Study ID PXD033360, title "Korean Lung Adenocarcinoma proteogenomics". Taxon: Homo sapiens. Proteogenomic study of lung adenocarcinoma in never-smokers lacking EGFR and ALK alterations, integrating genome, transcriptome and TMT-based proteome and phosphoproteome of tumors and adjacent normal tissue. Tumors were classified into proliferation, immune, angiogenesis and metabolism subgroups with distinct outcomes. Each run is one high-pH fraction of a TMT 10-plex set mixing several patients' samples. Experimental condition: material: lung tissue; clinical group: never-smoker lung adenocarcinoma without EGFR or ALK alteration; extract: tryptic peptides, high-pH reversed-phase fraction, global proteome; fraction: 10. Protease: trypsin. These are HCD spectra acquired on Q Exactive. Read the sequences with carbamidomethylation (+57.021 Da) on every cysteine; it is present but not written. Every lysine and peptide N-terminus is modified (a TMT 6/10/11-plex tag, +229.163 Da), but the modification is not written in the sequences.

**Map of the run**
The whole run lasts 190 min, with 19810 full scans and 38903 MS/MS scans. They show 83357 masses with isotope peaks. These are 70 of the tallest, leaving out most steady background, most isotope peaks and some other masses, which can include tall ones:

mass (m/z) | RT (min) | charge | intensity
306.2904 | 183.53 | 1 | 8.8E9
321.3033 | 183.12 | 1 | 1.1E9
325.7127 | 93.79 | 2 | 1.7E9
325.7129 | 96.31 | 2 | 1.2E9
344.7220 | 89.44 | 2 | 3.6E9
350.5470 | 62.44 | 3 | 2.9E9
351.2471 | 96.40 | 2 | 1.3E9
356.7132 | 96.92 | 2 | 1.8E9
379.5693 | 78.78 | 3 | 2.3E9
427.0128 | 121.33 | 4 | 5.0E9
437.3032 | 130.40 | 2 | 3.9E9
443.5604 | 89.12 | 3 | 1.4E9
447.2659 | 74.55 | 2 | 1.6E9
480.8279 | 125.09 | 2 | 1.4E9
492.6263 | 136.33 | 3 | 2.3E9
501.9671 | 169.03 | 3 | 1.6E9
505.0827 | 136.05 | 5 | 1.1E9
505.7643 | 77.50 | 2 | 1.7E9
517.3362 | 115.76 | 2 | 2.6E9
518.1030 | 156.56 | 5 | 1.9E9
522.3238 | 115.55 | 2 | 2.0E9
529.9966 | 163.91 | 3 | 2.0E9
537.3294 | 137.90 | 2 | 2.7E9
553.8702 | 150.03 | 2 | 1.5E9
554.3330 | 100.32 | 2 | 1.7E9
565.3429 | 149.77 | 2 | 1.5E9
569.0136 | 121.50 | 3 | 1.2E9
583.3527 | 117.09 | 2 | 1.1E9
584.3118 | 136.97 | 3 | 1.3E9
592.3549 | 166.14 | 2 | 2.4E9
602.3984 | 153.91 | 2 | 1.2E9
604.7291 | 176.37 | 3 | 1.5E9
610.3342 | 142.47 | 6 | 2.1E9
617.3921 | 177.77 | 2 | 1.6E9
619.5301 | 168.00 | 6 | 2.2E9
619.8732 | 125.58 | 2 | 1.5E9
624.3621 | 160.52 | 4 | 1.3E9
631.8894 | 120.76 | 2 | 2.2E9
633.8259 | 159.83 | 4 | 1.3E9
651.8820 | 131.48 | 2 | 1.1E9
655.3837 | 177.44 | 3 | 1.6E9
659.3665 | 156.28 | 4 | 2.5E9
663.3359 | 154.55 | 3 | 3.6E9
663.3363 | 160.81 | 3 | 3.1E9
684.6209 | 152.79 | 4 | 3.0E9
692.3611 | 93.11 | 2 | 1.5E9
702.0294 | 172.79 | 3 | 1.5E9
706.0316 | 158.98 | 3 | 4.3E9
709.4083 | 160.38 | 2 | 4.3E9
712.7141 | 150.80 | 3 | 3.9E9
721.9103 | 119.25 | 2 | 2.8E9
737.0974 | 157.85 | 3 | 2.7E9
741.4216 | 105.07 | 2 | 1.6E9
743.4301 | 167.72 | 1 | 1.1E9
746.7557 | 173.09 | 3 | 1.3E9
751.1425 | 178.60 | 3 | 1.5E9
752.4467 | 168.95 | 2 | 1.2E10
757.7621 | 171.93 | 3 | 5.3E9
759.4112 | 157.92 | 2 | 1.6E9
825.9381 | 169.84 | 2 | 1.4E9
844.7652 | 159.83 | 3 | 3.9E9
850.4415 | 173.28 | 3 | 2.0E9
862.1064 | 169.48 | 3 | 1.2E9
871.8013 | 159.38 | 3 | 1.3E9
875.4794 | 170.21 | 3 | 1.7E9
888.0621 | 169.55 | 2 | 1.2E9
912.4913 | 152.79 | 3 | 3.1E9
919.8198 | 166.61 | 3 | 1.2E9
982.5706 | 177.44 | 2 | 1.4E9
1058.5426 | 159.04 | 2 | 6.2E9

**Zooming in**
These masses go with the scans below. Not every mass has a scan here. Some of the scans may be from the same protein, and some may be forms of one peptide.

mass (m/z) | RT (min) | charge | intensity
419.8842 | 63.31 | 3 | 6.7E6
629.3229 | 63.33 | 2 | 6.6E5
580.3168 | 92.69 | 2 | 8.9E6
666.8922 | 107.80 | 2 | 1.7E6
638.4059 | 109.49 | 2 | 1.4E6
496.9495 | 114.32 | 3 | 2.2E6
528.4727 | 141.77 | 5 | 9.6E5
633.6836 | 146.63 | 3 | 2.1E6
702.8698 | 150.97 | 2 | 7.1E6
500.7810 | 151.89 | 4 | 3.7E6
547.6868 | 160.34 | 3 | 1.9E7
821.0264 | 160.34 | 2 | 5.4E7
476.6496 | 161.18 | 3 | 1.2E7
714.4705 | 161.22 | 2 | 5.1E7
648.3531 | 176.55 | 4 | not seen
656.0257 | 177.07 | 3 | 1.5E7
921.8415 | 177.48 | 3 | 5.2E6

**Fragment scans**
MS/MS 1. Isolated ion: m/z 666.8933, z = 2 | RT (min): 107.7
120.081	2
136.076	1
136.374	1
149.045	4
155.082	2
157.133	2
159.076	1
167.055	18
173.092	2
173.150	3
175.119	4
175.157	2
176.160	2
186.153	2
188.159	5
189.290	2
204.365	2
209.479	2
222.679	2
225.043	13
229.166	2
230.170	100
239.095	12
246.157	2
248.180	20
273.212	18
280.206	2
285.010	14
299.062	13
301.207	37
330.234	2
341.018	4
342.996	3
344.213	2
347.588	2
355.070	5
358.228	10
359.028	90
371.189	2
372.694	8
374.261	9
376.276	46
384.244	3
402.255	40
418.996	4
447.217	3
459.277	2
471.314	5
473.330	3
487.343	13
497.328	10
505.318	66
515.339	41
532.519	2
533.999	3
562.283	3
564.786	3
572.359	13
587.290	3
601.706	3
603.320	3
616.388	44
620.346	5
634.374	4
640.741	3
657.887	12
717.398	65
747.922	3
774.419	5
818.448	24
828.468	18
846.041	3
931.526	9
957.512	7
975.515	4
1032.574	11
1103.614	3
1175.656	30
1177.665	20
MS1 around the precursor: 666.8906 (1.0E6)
Possible peptides:
* ATITPDEK - near certain
Source protein: Isocitrate dehydrogenase [NADP] cytoplasmic (IDH1, O75874)
Matched peaks: 230.170 intact tag; 505.318 y2; 717.398 y4; 376.276 y1; 616.388 b4; 515.339 b3; 402.255 b2; 301.207 b1; 818.448 y5; 273.212 a1; 828.468 b6; 487.343 a3; 657.887 p-18(2+); 1032.574 y7; 497.328 b3-18; 931.526 y6; 374.261 a2; 957.512 b7; 620.346 y3; 603.320 y3-17; 384.244 b2-18

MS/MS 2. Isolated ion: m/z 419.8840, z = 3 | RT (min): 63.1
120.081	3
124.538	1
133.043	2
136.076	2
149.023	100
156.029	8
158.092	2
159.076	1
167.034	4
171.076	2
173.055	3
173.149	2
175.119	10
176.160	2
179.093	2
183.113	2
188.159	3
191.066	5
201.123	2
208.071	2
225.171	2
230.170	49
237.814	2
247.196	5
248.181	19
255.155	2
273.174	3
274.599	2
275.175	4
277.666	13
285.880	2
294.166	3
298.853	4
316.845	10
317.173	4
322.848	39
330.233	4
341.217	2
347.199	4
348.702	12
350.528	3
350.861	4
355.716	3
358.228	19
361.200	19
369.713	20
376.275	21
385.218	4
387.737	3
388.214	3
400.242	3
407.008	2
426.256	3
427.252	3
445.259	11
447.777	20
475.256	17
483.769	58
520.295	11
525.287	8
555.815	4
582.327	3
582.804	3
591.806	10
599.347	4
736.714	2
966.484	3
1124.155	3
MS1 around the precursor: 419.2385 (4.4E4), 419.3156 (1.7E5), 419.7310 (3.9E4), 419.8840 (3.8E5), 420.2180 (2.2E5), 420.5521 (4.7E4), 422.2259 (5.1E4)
Possible peptides:
* QSHRIDTDG - near certain
Source protein: DnaJ homolog subfamily C member 11 (DNAJC11, Q9NVH1)
Matched peaks: 483.769 b6(2+); 230.170 intact tag; 369.713 b4(2+); 361.200 b4-17(2+); 358.228 b1; 475.256 b6-17(2+); 445.259 b2; 591.806 b8(2+); 525.287 b7-18(2+); 191.066 y2; 330.233 a1; 385.218 int. RID; 173.055 y2-18; 582.804 b8-18(2+); 427.252 b2-18; 426.256 b5(2+)

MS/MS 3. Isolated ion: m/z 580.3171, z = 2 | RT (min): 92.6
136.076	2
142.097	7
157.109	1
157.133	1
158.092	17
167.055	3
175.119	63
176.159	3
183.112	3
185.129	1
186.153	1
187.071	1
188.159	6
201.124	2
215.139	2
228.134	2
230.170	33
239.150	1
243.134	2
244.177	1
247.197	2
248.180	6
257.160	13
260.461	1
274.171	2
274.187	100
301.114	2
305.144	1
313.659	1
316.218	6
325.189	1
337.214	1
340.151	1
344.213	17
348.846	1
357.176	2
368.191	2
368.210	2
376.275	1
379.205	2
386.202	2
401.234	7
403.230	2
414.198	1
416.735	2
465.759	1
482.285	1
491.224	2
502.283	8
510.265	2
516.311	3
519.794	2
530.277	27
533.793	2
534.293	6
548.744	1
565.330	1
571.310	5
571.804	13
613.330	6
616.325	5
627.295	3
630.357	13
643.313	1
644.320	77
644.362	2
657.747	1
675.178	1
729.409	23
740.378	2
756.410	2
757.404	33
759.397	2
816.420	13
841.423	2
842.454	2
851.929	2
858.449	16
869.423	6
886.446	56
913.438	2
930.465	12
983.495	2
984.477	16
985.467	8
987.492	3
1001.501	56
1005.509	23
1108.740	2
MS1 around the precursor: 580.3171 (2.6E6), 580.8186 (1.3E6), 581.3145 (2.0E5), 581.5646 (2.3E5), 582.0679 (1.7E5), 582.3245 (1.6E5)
Possible peptides:
* NGENLEVR - near certain
Source protein: Transcobalamin-1 (TCN1, P20061)
Matched peaks: 274.187 y2; 644.320 b4; 175.119 y1; 886.446 b6; 230.170 intact tag; 757.404 b5; 530.277 b3; 729.409 a5; 158.092 y1-17; 344.213 b1; 858.449 a6; 257.160 y2-17; 630.357 y5; 816.420 y7; 571.804 p-17(2+); 502.283 a3; 401.234 b2; 316.218 a1; 869.423 b6-17; 613.330 y5-17; 616.325 a4; 571.310 p-18(2+); 627.295 b4-17; 516.311 y4; 403.230 y3; 243.134 int. LE; 740.378 b5-17; 228.134 int. NL; 301.114 int. GEN; 215.139 int. LE-28; 759.397 y6; 357.176 int. ENL; 386.202 y3-17; 157.109 y1-18; 414.198 int. GENL; 187.071 int. GE

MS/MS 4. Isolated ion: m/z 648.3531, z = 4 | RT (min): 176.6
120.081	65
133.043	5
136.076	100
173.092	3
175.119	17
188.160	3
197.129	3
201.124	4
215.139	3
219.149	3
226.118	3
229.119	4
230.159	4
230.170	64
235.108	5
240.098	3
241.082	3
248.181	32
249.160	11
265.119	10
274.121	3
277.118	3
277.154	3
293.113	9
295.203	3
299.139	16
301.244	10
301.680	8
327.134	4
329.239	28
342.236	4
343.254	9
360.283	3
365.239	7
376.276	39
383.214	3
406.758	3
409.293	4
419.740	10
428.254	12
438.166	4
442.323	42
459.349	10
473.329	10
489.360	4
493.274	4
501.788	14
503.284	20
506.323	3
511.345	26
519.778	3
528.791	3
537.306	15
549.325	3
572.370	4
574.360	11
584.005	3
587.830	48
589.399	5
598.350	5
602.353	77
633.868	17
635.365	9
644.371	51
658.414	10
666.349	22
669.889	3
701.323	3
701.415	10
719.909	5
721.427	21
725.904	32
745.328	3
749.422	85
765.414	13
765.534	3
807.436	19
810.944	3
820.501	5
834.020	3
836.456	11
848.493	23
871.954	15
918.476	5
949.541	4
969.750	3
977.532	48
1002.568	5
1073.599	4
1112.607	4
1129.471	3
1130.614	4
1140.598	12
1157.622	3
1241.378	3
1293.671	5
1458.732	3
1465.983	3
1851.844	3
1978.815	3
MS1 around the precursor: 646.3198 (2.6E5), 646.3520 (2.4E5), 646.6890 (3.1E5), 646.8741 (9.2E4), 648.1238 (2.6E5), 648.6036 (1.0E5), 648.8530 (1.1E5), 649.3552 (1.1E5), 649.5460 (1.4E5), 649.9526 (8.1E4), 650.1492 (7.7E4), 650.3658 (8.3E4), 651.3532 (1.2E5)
Possible peptides:
* VICFVEYYLTAFHEGRK - near certain
Source protein: Oxysterol-binding protein-related protein 10 (OSBPL10, Q9BXB5)
Matched peaks: 136.076 imm. Y; 749.422 b4; 602.353 b3; 120.081 imm. F; 230.170 intact tag; 644.371 y9(2+); 587.830 y8(2+); 977.532 b6; 442.323 b2; 376.276 y1; 725.904 y10(2+); 329.239 b1; 848.493 b5; 721.427 a4; 807.436 y11(2+); 299.139 int. YY-28; 537.306 y7(2+); 871.954 y12(2+); 501.788 y6(2+); 1140.598 b7; 428.254 y5(2+); 574.360 a3; 249.160 int. YL-28; 301.244 a1; 419.740 y5-17(2+); 701.415 y4-17; 265.119 int. EY-28; 635.365 y9-18(2+); 293.113 int. EY; 589.399 y3; 820.501 a5; 1002.568 y6; 133.043 imm. C(cam); 572.370 y3-17; 949.541 a6; 1112.607 a7; 201.124 int. VE-28; 327.134 int. YY; 229.119 int. VE; 493.274 y6-17(2+); 1073.599 y7; 277.154 int. YL; 528.791 y7-17(2+); 1157.622 y8-17; 215.139 int. LT; 197.129 int. LT-18; 173.092 int. TA; 295.203 y3(2+); 274.121 int. IC

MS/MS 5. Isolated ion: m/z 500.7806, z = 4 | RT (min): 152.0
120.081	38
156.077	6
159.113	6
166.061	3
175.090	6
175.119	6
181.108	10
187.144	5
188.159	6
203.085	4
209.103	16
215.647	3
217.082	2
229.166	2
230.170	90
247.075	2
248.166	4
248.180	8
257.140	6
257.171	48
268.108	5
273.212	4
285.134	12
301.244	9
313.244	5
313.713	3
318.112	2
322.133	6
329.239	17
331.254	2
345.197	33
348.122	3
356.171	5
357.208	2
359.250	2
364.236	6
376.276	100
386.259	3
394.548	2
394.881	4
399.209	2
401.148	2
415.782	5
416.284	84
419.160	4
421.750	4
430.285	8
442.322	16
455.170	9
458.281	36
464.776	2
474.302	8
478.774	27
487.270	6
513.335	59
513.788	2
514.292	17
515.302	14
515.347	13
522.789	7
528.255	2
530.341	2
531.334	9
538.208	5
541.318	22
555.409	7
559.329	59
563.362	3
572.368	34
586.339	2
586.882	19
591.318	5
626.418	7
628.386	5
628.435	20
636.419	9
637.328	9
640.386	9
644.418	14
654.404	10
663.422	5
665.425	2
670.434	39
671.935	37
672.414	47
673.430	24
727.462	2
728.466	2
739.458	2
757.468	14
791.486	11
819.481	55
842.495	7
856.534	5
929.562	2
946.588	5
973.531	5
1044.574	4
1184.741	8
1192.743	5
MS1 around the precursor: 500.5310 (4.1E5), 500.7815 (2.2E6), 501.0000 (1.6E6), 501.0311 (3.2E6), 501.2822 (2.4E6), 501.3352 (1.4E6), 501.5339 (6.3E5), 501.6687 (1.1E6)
Possible peptides:
* DITLFHAMDTLHK - near certain
Source protein: Metastasis-associated protein MTA1 (MTA1, Q13330)
Matched peaks: 376.276 y1; 230.170 intact tag; 559.329 b3; 513.335 y2; 819.481 b5; 257.171 y2(2+); 672.414 b4; 120.081 imm. F; 458.281 b2; 345.197 b1; 478.774 b6(2+); 541.318 b3-18; 514.292 b7(2+); 209.103 int. HA; 644.418 a4; 285.134 int. FH; 791.486 a5; 654.404 b4-18; 181.108 int. HA-28; 455.170 int. HAMD; 637.328 b9(2+); 531.334 a3; 430.285 a2; 522.789 y7(2+); 626.418 y3; 842.495 y5; 487.270 y6(2+); 364.236 y4(2+); 257.140 int. FH-28; 175.090 int. AM-28; 356.171 int. FHA; 973.531 y6; 591.318 y8(2+); 203.085 int. AM; 421.750 y5(2+); 1044.574 y7; 419.160 int. AMDT; 313.713 y3(2+); 348.122 int. MDT; 217.082 int. DT; 394.548 y8(3+); 247.075 int. MD; 318.112 int. AMD; 513.788 y7-18(2+); 359.250 y1-17; 727.462 y4
Likely interfering peptide: VLIDSVLRK (3+, m/z 501.00): 442.322 b2; 555.409 b3; 670.434 b4; 757.468 b5; 856.534 b6; 946.588 y6

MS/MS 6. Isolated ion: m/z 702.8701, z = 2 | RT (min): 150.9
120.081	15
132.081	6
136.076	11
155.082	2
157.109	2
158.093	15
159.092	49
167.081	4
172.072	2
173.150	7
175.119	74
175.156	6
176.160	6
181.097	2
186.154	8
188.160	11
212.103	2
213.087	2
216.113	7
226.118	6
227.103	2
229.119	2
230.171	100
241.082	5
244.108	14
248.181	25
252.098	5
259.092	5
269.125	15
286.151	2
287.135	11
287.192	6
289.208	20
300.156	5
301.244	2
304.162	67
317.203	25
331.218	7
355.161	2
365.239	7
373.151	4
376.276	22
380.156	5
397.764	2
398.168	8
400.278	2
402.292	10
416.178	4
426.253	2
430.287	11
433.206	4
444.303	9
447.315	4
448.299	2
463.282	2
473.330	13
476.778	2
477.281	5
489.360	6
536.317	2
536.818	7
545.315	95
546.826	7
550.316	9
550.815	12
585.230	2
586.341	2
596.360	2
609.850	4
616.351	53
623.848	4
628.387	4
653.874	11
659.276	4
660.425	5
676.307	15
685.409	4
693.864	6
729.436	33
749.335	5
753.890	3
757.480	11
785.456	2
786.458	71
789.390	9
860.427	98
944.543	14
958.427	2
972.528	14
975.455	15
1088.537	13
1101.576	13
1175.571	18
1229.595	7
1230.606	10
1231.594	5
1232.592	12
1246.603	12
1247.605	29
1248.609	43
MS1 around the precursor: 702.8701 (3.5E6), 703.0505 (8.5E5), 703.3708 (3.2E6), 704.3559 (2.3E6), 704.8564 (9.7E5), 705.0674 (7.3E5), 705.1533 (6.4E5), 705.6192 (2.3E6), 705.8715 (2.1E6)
Possible peptides:
* SLDALGWEER - near certain
Source protein: 4'-phosphopantetheine phosphatase (PANK4, Q9NVE7)
Matched peaks: 230.171 intact tag; 860.427 y7; 545.315 b3; 175.119 y1; 786.458 b6; 304.162 y2; 616.351 b4; 159.092 imm. W; 729.436 b5; 317.203 b1; 289.208 a1; 158.093 y1-17; 975.455 y8; 676.307 y5; 244.108 int. GW; 972.528 b7; 944.543 a7; 1101.576 b8; 1088.537 y9; 430.287 b2; 287.135 y2-17; 402.292 a2; 789.390 y6; 216.113 int. GW-28; 693.864 p-18(2+); 241.082 int. EE-18; 300.156 int. LDA; 259.092 int. EE; 373.151 int. GWE; 659.276 y5-17; 416.178 y3-17; 433.206 y3; 157.109 y1-18; 958.427 y8-17; 286.151 y2-18; 229.119 int. LD

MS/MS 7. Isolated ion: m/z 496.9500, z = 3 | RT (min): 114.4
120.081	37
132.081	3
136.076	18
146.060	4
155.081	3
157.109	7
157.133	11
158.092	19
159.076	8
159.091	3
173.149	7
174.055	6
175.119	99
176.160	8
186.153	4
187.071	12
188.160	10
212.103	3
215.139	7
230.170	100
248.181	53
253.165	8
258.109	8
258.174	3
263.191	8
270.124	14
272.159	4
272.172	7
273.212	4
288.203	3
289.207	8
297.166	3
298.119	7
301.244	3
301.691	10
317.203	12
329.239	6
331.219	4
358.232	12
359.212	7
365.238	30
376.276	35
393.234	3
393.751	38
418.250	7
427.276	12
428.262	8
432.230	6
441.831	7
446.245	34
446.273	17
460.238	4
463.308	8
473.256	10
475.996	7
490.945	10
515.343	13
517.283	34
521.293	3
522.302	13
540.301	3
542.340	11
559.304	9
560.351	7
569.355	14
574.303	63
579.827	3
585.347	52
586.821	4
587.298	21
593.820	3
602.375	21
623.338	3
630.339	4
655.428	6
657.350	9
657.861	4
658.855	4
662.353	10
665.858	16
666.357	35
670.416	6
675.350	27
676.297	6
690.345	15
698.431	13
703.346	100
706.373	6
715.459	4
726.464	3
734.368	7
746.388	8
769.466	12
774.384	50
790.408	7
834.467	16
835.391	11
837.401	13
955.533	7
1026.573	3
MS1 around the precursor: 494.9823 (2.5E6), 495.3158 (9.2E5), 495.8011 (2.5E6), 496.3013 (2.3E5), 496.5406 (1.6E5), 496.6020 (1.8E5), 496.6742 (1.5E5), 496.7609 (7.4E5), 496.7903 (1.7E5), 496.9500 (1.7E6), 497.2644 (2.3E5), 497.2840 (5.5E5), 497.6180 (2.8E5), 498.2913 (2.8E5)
Possible peptides:
* SEAGEALSALRR - near certain
Source protein: BICD family-like cargo adapter 2 (BICDL2, A1A5D9)
Matched peaks: 230.170 intact tag; 703.346 b5; 175.119 y1; 574.303 b4; 585.347 y5-17; 774.384 b6; 393.751 y7(2+); 446.245 b2; 517.283 b3; 675.350 a5; 602.375 y5; 158.092 y1-17; 515.343 y4; 522.302 y10(2+); 698.431 y6-17; 427.276 y3-17; 187.071 int. GE; 358.232 y6(2+); 769.466 y7-17; 317.203 b1; 490.945 p-18(3+); 301.691 y5(2+); 428.262 int. SALR; 159.076 int. SA; 258.109 int. EAG; 746.388 a6; 289.207 a1; 955.533 y9-17; 157.109 y1-18; 418.250 a2; 715.459 y6; 657.861 b11(2+); 331.219 y2; 586.821 y11(2+); 272.159 int. ALS; 1026.573 y10-17; 258.174 y4(2+)

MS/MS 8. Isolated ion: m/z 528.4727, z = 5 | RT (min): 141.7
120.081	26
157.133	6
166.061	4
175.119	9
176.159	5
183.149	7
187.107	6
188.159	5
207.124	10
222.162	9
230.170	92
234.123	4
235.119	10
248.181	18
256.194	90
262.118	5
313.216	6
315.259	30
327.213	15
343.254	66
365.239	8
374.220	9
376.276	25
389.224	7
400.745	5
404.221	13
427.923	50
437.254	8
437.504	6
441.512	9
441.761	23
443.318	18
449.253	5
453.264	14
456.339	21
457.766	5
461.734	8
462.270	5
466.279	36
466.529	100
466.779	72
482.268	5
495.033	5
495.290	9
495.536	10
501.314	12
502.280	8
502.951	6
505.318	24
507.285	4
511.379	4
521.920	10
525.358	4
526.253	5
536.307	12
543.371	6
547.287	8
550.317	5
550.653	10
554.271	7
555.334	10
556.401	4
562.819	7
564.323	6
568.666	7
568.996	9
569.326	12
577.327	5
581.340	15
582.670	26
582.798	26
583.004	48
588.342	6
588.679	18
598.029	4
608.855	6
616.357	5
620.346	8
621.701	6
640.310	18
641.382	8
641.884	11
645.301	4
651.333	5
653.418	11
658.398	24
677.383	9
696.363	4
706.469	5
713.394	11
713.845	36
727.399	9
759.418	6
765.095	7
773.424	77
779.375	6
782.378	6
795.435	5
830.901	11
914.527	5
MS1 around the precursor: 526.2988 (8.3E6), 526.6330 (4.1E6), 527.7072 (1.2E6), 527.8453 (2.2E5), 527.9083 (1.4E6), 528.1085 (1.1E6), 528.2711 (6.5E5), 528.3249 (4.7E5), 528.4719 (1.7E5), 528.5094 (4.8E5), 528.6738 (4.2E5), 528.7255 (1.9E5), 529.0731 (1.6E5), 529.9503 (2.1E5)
Possible peptides:
* IM(ox)INFNPHFDLEDRDCK - very likely
Source protein: Neuropilin-1 (NRP1, O14786)
Matched peaks: 230.170 intact tag; 343.254 b1; 713.845 y9(2+); 315.259 a1; 582.798 y7(2+); 120.081 imm. F; 376.276 y1; 640.310 y8(2+); 404.221 y4(2+); 536.307 y2; 830.901 y11(2+); 653.418 b4-64; 521.920 y10(3+); 461.734 y5(2+); 554.271 y11(3+); 782.378 y10(2+); 914.527 b6-64; 651.333 y3; 526.253 y6(2+)

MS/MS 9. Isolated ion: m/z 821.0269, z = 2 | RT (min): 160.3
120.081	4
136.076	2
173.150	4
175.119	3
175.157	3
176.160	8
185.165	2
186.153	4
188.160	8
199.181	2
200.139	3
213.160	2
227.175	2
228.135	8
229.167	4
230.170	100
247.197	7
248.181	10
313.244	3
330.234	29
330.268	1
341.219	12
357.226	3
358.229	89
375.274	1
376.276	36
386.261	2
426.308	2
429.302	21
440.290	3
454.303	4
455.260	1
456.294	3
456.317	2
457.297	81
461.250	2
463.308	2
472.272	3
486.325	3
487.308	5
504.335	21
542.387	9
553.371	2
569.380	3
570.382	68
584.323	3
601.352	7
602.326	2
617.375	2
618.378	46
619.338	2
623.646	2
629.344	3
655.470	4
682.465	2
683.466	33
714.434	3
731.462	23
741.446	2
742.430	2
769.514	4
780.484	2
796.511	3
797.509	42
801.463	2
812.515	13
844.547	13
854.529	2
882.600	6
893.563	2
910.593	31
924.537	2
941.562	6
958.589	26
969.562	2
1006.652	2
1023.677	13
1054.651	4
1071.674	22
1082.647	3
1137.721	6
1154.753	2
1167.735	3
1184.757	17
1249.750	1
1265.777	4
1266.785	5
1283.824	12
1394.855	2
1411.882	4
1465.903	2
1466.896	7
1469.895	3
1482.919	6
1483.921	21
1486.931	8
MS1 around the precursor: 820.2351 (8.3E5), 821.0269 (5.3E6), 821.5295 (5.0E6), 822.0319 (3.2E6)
Possible peptides:
* QVIINLINQK - near certain
Source protein: Phosphatidylinositol-3-phosphatase SAC1 (SACM1L, Q9NTJ5)
Matched peaks: 230.170 intact tag; 358.229 b1; 457.297 b2; 570.382 b3; 618.378 y3; 797.509 b5; 376.276 y1; 683.466 b4; 910.593 b6; 330.234 a1; 958.589 y6; 731.462 y4; 1071.674 y7; 504.335 y2; 429.302 a2; 1184.757 y8; 812.515 p-17(2+); 844.547 y5; 1023.677 b7; 1283.824 y9; 341.219 int. IIN; 542.387 a3; 228.135 int. IN; 601.352 y3-17; 941.562 y6-17; 1137.721 b8; 882.600 a6; 487.308 y2-17; 1266.785 b9+i; 769.514 a5; 1054.651 y7-17; 655.470 a4; 1265.777 b9; 454.303 int. IINL; 200.139 int. IN-28; 440.290 int. VIIN; 714.434 y4-17; 1167.735 y8-17; 486.325 y2-18; 213.160 int. VI; 1006.652 b7-17; 780.484 b5-17; 185.165 int. VI-28; 199.181 int. II-28; 893.563 b6-17; 227.175 int. II; 455.260 int. NLIN

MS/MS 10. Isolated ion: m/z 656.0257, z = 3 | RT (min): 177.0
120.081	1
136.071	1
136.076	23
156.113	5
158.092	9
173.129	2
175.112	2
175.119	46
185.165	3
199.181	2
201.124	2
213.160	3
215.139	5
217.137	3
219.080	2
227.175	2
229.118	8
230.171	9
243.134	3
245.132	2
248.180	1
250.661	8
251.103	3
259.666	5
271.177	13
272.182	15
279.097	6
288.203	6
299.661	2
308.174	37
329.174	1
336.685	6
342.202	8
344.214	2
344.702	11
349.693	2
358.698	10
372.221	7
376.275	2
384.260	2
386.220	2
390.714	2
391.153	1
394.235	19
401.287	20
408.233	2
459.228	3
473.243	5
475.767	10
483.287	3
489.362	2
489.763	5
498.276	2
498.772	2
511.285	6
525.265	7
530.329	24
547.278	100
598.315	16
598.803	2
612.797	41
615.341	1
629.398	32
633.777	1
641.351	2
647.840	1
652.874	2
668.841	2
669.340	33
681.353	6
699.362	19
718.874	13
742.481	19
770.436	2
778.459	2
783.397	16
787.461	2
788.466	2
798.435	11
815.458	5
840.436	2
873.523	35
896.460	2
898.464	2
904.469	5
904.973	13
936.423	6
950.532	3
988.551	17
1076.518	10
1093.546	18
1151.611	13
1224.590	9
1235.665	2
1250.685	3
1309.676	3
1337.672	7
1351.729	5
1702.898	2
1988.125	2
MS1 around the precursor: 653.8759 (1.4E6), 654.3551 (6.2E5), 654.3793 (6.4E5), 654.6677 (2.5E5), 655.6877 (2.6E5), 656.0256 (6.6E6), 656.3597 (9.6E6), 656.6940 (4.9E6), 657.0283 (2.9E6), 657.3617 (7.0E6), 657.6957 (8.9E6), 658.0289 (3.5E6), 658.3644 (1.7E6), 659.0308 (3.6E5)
Possible peptides:
* NRDTVYDMLVEILR - near certain
Source protein: Unconventional myosin-Vc (MYO5C, Q9NQX4)
Matched peaks: 547.278 b7(2+); 175.119 y1; 612.797 b8(2+); 308.174 b3(2+); 873.523 y7; 669.340 b9(2+); 629.398 y5; 530.329 y4; 136.076 imm. Y; 401.287 y3; 699.362 b4-17; 742.481 y6; 1093.546 b7; 988.551 y8; 598.315 b3-17; 783.397 b11(2+); 271.177 y2-17; 718.874 b10(2+); 1151.611 y9; 798.435 b5-17; 1076.518 b7-17; 358.698 b4(2+); 230.171 intact tag; 1224.590 b8; 158.092 y1-17; 342.202 int. LVE; 229.118 int. VE; 250.661 b2(2+); 1337.672 b9; 288.203 y2; 279.097 int. YD; 215.139 int. EI-28; 473.243 int. MLVE; 1351.729 y11; 815.458 b5; 489.763 b6(2+); 1250.685 y10; 483.287 b2-17; 251.103 int. YD-28; 1309.676 a9; 217.137 int. ML-28; 459.228 int. DMLV; 243.134 int. EI; 185.165 int. LV-28; 213.160 int. LV; 245.132 int. ML; 344.214 b1; 384.260 y3-17; 408.233 b5(2+); 199.181 int. IL-28; 227.175 int. IL; 787.461 a5; 201.124 int. TV; 349.693 b4-18(2+); 299.661 b3-17(2+); 173.129 int. TV-28; 615.341 b3

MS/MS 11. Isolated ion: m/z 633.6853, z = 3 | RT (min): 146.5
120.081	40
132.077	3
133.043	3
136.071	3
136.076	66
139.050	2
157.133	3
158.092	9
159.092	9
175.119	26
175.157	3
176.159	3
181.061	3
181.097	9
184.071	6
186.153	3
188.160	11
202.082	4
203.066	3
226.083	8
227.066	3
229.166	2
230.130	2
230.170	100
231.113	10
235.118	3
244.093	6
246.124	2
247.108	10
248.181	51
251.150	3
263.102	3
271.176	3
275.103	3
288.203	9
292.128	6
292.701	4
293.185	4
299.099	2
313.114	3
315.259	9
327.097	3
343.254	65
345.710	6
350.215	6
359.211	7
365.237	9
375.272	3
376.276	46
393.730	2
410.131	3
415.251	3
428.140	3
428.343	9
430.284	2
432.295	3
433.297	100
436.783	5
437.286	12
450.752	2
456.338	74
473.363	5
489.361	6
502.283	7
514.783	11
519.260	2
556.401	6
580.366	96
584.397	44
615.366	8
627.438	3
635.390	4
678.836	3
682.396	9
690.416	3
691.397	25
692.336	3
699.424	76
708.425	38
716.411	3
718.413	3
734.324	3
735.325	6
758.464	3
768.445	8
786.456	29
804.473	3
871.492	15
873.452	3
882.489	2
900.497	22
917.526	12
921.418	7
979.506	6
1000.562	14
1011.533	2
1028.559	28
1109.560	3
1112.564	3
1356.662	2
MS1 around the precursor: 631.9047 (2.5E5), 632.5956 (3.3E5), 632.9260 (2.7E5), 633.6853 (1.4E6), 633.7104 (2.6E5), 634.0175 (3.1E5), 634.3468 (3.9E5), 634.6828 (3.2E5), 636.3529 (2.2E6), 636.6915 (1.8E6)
Possible peptides:
* LIQDSNQYQFGK - near certain
Source protein: Unconventional myosin-Vc (MYO5C, Q9NQX4)
Matched peaks: 433.297 y2; 230.170 intact tag; 580.366 y3; 699.424 b4; 456.338 b2; 136.076 imm. Y; 343.254 b1; 376.276 y1; 584.397 b3; 120.081 imm. F; 708.425 y4; 786.456 b5; 1028.559 b7; 691.397 y4-17; 900.497 b6; 871.492 y5; 1000.562 a7; 682.396 b4-17; 428.343 a2; 315.259 a1; 768.445 b5-18; 184.071 int. SN-18; 244.093 int. QD; 292.128 int. QY; 556.401 a3; 202.082 int. SN; 203.066 int. DS; 758.464 a5; 690.416 y4-18; 1011.533 b7-17; 882.489 b6-18

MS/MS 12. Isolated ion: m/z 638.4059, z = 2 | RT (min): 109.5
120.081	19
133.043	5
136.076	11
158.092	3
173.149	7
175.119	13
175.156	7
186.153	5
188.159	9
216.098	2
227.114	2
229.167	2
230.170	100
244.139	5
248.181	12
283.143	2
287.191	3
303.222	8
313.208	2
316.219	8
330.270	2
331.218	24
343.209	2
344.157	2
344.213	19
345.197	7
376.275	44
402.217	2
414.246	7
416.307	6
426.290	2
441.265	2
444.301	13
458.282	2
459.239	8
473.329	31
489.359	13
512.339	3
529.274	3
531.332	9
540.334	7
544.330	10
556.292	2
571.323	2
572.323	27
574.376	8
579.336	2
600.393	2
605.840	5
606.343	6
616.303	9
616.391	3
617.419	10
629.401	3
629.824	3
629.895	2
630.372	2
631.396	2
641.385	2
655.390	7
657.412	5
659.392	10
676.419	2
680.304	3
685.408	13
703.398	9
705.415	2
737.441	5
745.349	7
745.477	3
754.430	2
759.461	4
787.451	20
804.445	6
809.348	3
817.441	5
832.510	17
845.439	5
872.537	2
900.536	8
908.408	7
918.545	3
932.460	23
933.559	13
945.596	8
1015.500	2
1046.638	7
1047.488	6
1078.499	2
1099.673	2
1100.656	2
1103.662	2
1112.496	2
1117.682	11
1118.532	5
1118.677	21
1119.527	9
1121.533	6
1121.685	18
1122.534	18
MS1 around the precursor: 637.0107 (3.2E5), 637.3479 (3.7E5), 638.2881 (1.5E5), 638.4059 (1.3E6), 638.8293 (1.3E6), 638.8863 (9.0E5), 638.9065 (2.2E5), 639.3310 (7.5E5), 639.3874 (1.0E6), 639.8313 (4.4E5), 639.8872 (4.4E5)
Possible peptides:
* TISQQIK - near certain
Source protein: E3 ubiquitin-protein ligase UBR2 (UBR2, Q8IWV8)
Matched peaks: 230.170 intact tag; 376.275 y1; 331.218 b1; 787.451 b5; 832.510 y5; 444.301 b2; 489.359 y2; 659.392 b4; 617.419 y3; 531.332 b3; 945.596 y6; 303.222 a1; 900.536 b6; 416.307 a2; 759.461 a5; 629.401 p-18(2+); 745.477 y4; 641.385 b4-18; 629.895 p-17(2+); 631.396 a4; 344.157 int. SQQ; 872.537 a6; 426.290 b2-18; 600.393 y3-17
Likely interfering peptide: NPVYTPK (2+, m/z 638.89): 441.265 b2; 473.329 y2; 540.334 b3; 574.376 y3; 703.398 b4; 737.441 y4; 804.445 b5; 933.559 y6

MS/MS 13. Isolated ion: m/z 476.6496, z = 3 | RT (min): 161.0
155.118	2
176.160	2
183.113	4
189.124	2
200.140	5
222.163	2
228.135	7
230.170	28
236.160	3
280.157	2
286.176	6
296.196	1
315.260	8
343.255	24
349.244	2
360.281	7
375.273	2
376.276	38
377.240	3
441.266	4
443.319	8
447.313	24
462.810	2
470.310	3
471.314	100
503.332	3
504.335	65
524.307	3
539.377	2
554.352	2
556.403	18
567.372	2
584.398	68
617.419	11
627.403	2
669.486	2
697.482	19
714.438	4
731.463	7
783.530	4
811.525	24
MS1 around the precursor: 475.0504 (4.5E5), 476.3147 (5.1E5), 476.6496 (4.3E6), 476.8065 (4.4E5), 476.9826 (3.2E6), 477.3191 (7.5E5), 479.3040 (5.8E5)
Possible peptides:
* LQILNLGAK - near certain
Source protein: AP-3 complex subunit beta-1 (AP3B1, O00203)
Matched peaks: 471.314 b2; 584.398 b3; 504.335 y3; 376.276 y1; 230.170 intact tag; 447.313 y2; 811.525 b5; 343.255 b1; 697.482 b4; 556.403 a3; 617.419 y4; 315.260 a1; 443.319 a2; 228.135 int. LN; 731.463 y5; 200.140 int. LN-28; 783.530 a5; 714.438 y5-17; 669.486 a4; 567.372 b3-17

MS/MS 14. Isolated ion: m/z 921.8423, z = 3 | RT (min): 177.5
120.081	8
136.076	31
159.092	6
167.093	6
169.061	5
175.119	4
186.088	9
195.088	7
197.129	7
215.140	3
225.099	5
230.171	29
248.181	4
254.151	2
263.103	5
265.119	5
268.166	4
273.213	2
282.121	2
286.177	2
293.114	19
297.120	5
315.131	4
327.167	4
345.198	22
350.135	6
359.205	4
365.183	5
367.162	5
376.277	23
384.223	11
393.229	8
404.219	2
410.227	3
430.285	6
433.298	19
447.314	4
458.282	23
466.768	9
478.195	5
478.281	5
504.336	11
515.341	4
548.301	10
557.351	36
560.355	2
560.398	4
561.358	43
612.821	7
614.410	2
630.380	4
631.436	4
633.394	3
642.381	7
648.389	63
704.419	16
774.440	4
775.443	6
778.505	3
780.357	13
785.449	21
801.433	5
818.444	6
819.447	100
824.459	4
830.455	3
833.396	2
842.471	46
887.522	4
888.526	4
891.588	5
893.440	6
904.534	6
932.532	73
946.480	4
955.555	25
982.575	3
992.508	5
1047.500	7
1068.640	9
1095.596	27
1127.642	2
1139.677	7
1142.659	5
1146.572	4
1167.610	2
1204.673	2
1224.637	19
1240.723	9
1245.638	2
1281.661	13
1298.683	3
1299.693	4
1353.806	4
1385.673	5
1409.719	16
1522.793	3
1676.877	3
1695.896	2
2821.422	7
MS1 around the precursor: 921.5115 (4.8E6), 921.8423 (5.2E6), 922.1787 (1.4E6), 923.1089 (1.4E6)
Possible peptides:
* DLVFDIYEGQITAILGHSGAGK as its M+1 isotope - near certain
Source protein: ABC-type organic anion transporter ABCA8 (ABCA8, O94911)
Matched peaks: 819.447 b5; 932.532 b6; 648.389 y5; 842.471 y7; 561.358 y4; 557.351 b3; 136.076 imm. Y; 230.171 intact tag; 1095.596 b7; 955.555 y8; 376.277 y1; 458.282 b2; 345.198 b1; 785.449 y6; 1224.637 b8; 433.298 y2; 293.114 int. YE; 1409.719 b10; 704.419 b4; 1281.661 b9; 504.336 y3; 384.223 y6-18(2+); 186.088 int. GQ; 1240.723 y11; 1068.640 y9; 393.229 y6(2+); 120.081 imm. F; 197.129 int. IT-18; 1139.677 y10; 195.088 int. GH; 430.285 a2; 167.093 int. GH-28; 350.135 int. YEG; 904.534 a6; 297.120 int. EGQ-18; 801.433 b5-18; 263.103 int. FD; 225.099 int. HS; 265.119 int. YE-28; 478.195 int. YEGQ; 478.281 y8(2+); 315.131 int. EGQ; 268.166 int. ITA-18; 824.459 y7-18; 630.380 y5-18; 1353.806 y12; 1676.877 b13-18; 215.140 int. IT; 1522.793 b11; 282.121 int. GHS; 286.177 int. ITA

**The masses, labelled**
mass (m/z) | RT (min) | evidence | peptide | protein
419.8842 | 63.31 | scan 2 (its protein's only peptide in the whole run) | QSHRIDTDG | DNAJC11 (rests on one peptide)
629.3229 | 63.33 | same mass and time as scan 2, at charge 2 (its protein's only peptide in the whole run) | QSHRIDTDG | DNAJC11 (rests on one peptide)
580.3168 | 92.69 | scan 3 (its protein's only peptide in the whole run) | NGENLEVR | TCN1 (rests on one peptide)
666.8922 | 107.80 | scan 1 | ATITPDEK | IDH1
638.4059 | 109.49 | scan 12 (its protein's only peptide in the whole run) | TISQQIK | UBR2 (rests on one peptide)
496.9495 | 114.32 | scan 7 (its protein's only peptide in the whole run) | SEAGEALSALRR | BICDL2 (rests on one peptide)
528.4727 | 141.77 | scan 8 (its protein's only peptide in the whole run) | IM(ox)INFNPHFDLEDRDCK | NRP1 (rests on one peptide)
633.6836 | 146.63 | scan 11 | LIQDSNQYQFGK | MYO5C
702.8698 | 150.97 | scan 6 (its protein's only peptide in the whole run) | SLDALGWEER | PANK4 (rests on one peptide)
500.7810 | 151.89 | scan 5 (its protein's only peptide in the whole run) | DITLFHAMDTLHK | MTA1 (rests on one peptide)
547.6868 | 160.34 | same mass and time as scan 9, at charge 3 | QVIINLINQK | SACM1L
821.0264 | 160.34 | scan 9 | QVIINLINQK | SACM1L
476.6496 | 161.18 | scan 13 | LQILNLGAK | AP3B1
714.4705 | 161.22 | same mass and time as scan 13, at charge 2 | LQILNLGAK | AP3B1
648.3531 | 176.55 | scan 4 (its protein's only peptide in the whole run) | VICFVEYYLTAFHEGRK | OSBPL10 (rests on one peptide)
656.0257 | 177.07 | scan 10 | NRDTVYDMLVEILR | MYO5C
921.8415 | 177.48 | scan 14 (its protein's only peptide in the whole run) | DLVFDIYEGQITAILGHSGAGK as its M+1 isotope | ABCA8 (rests on one peptide)

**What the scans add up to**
- Scans 10 and 11: 2 peptides of Unconventional myosin-Vc (MYO5C, Q9NQX4). These scans cover residues 566-579 and 724-735 of its 1742 residues.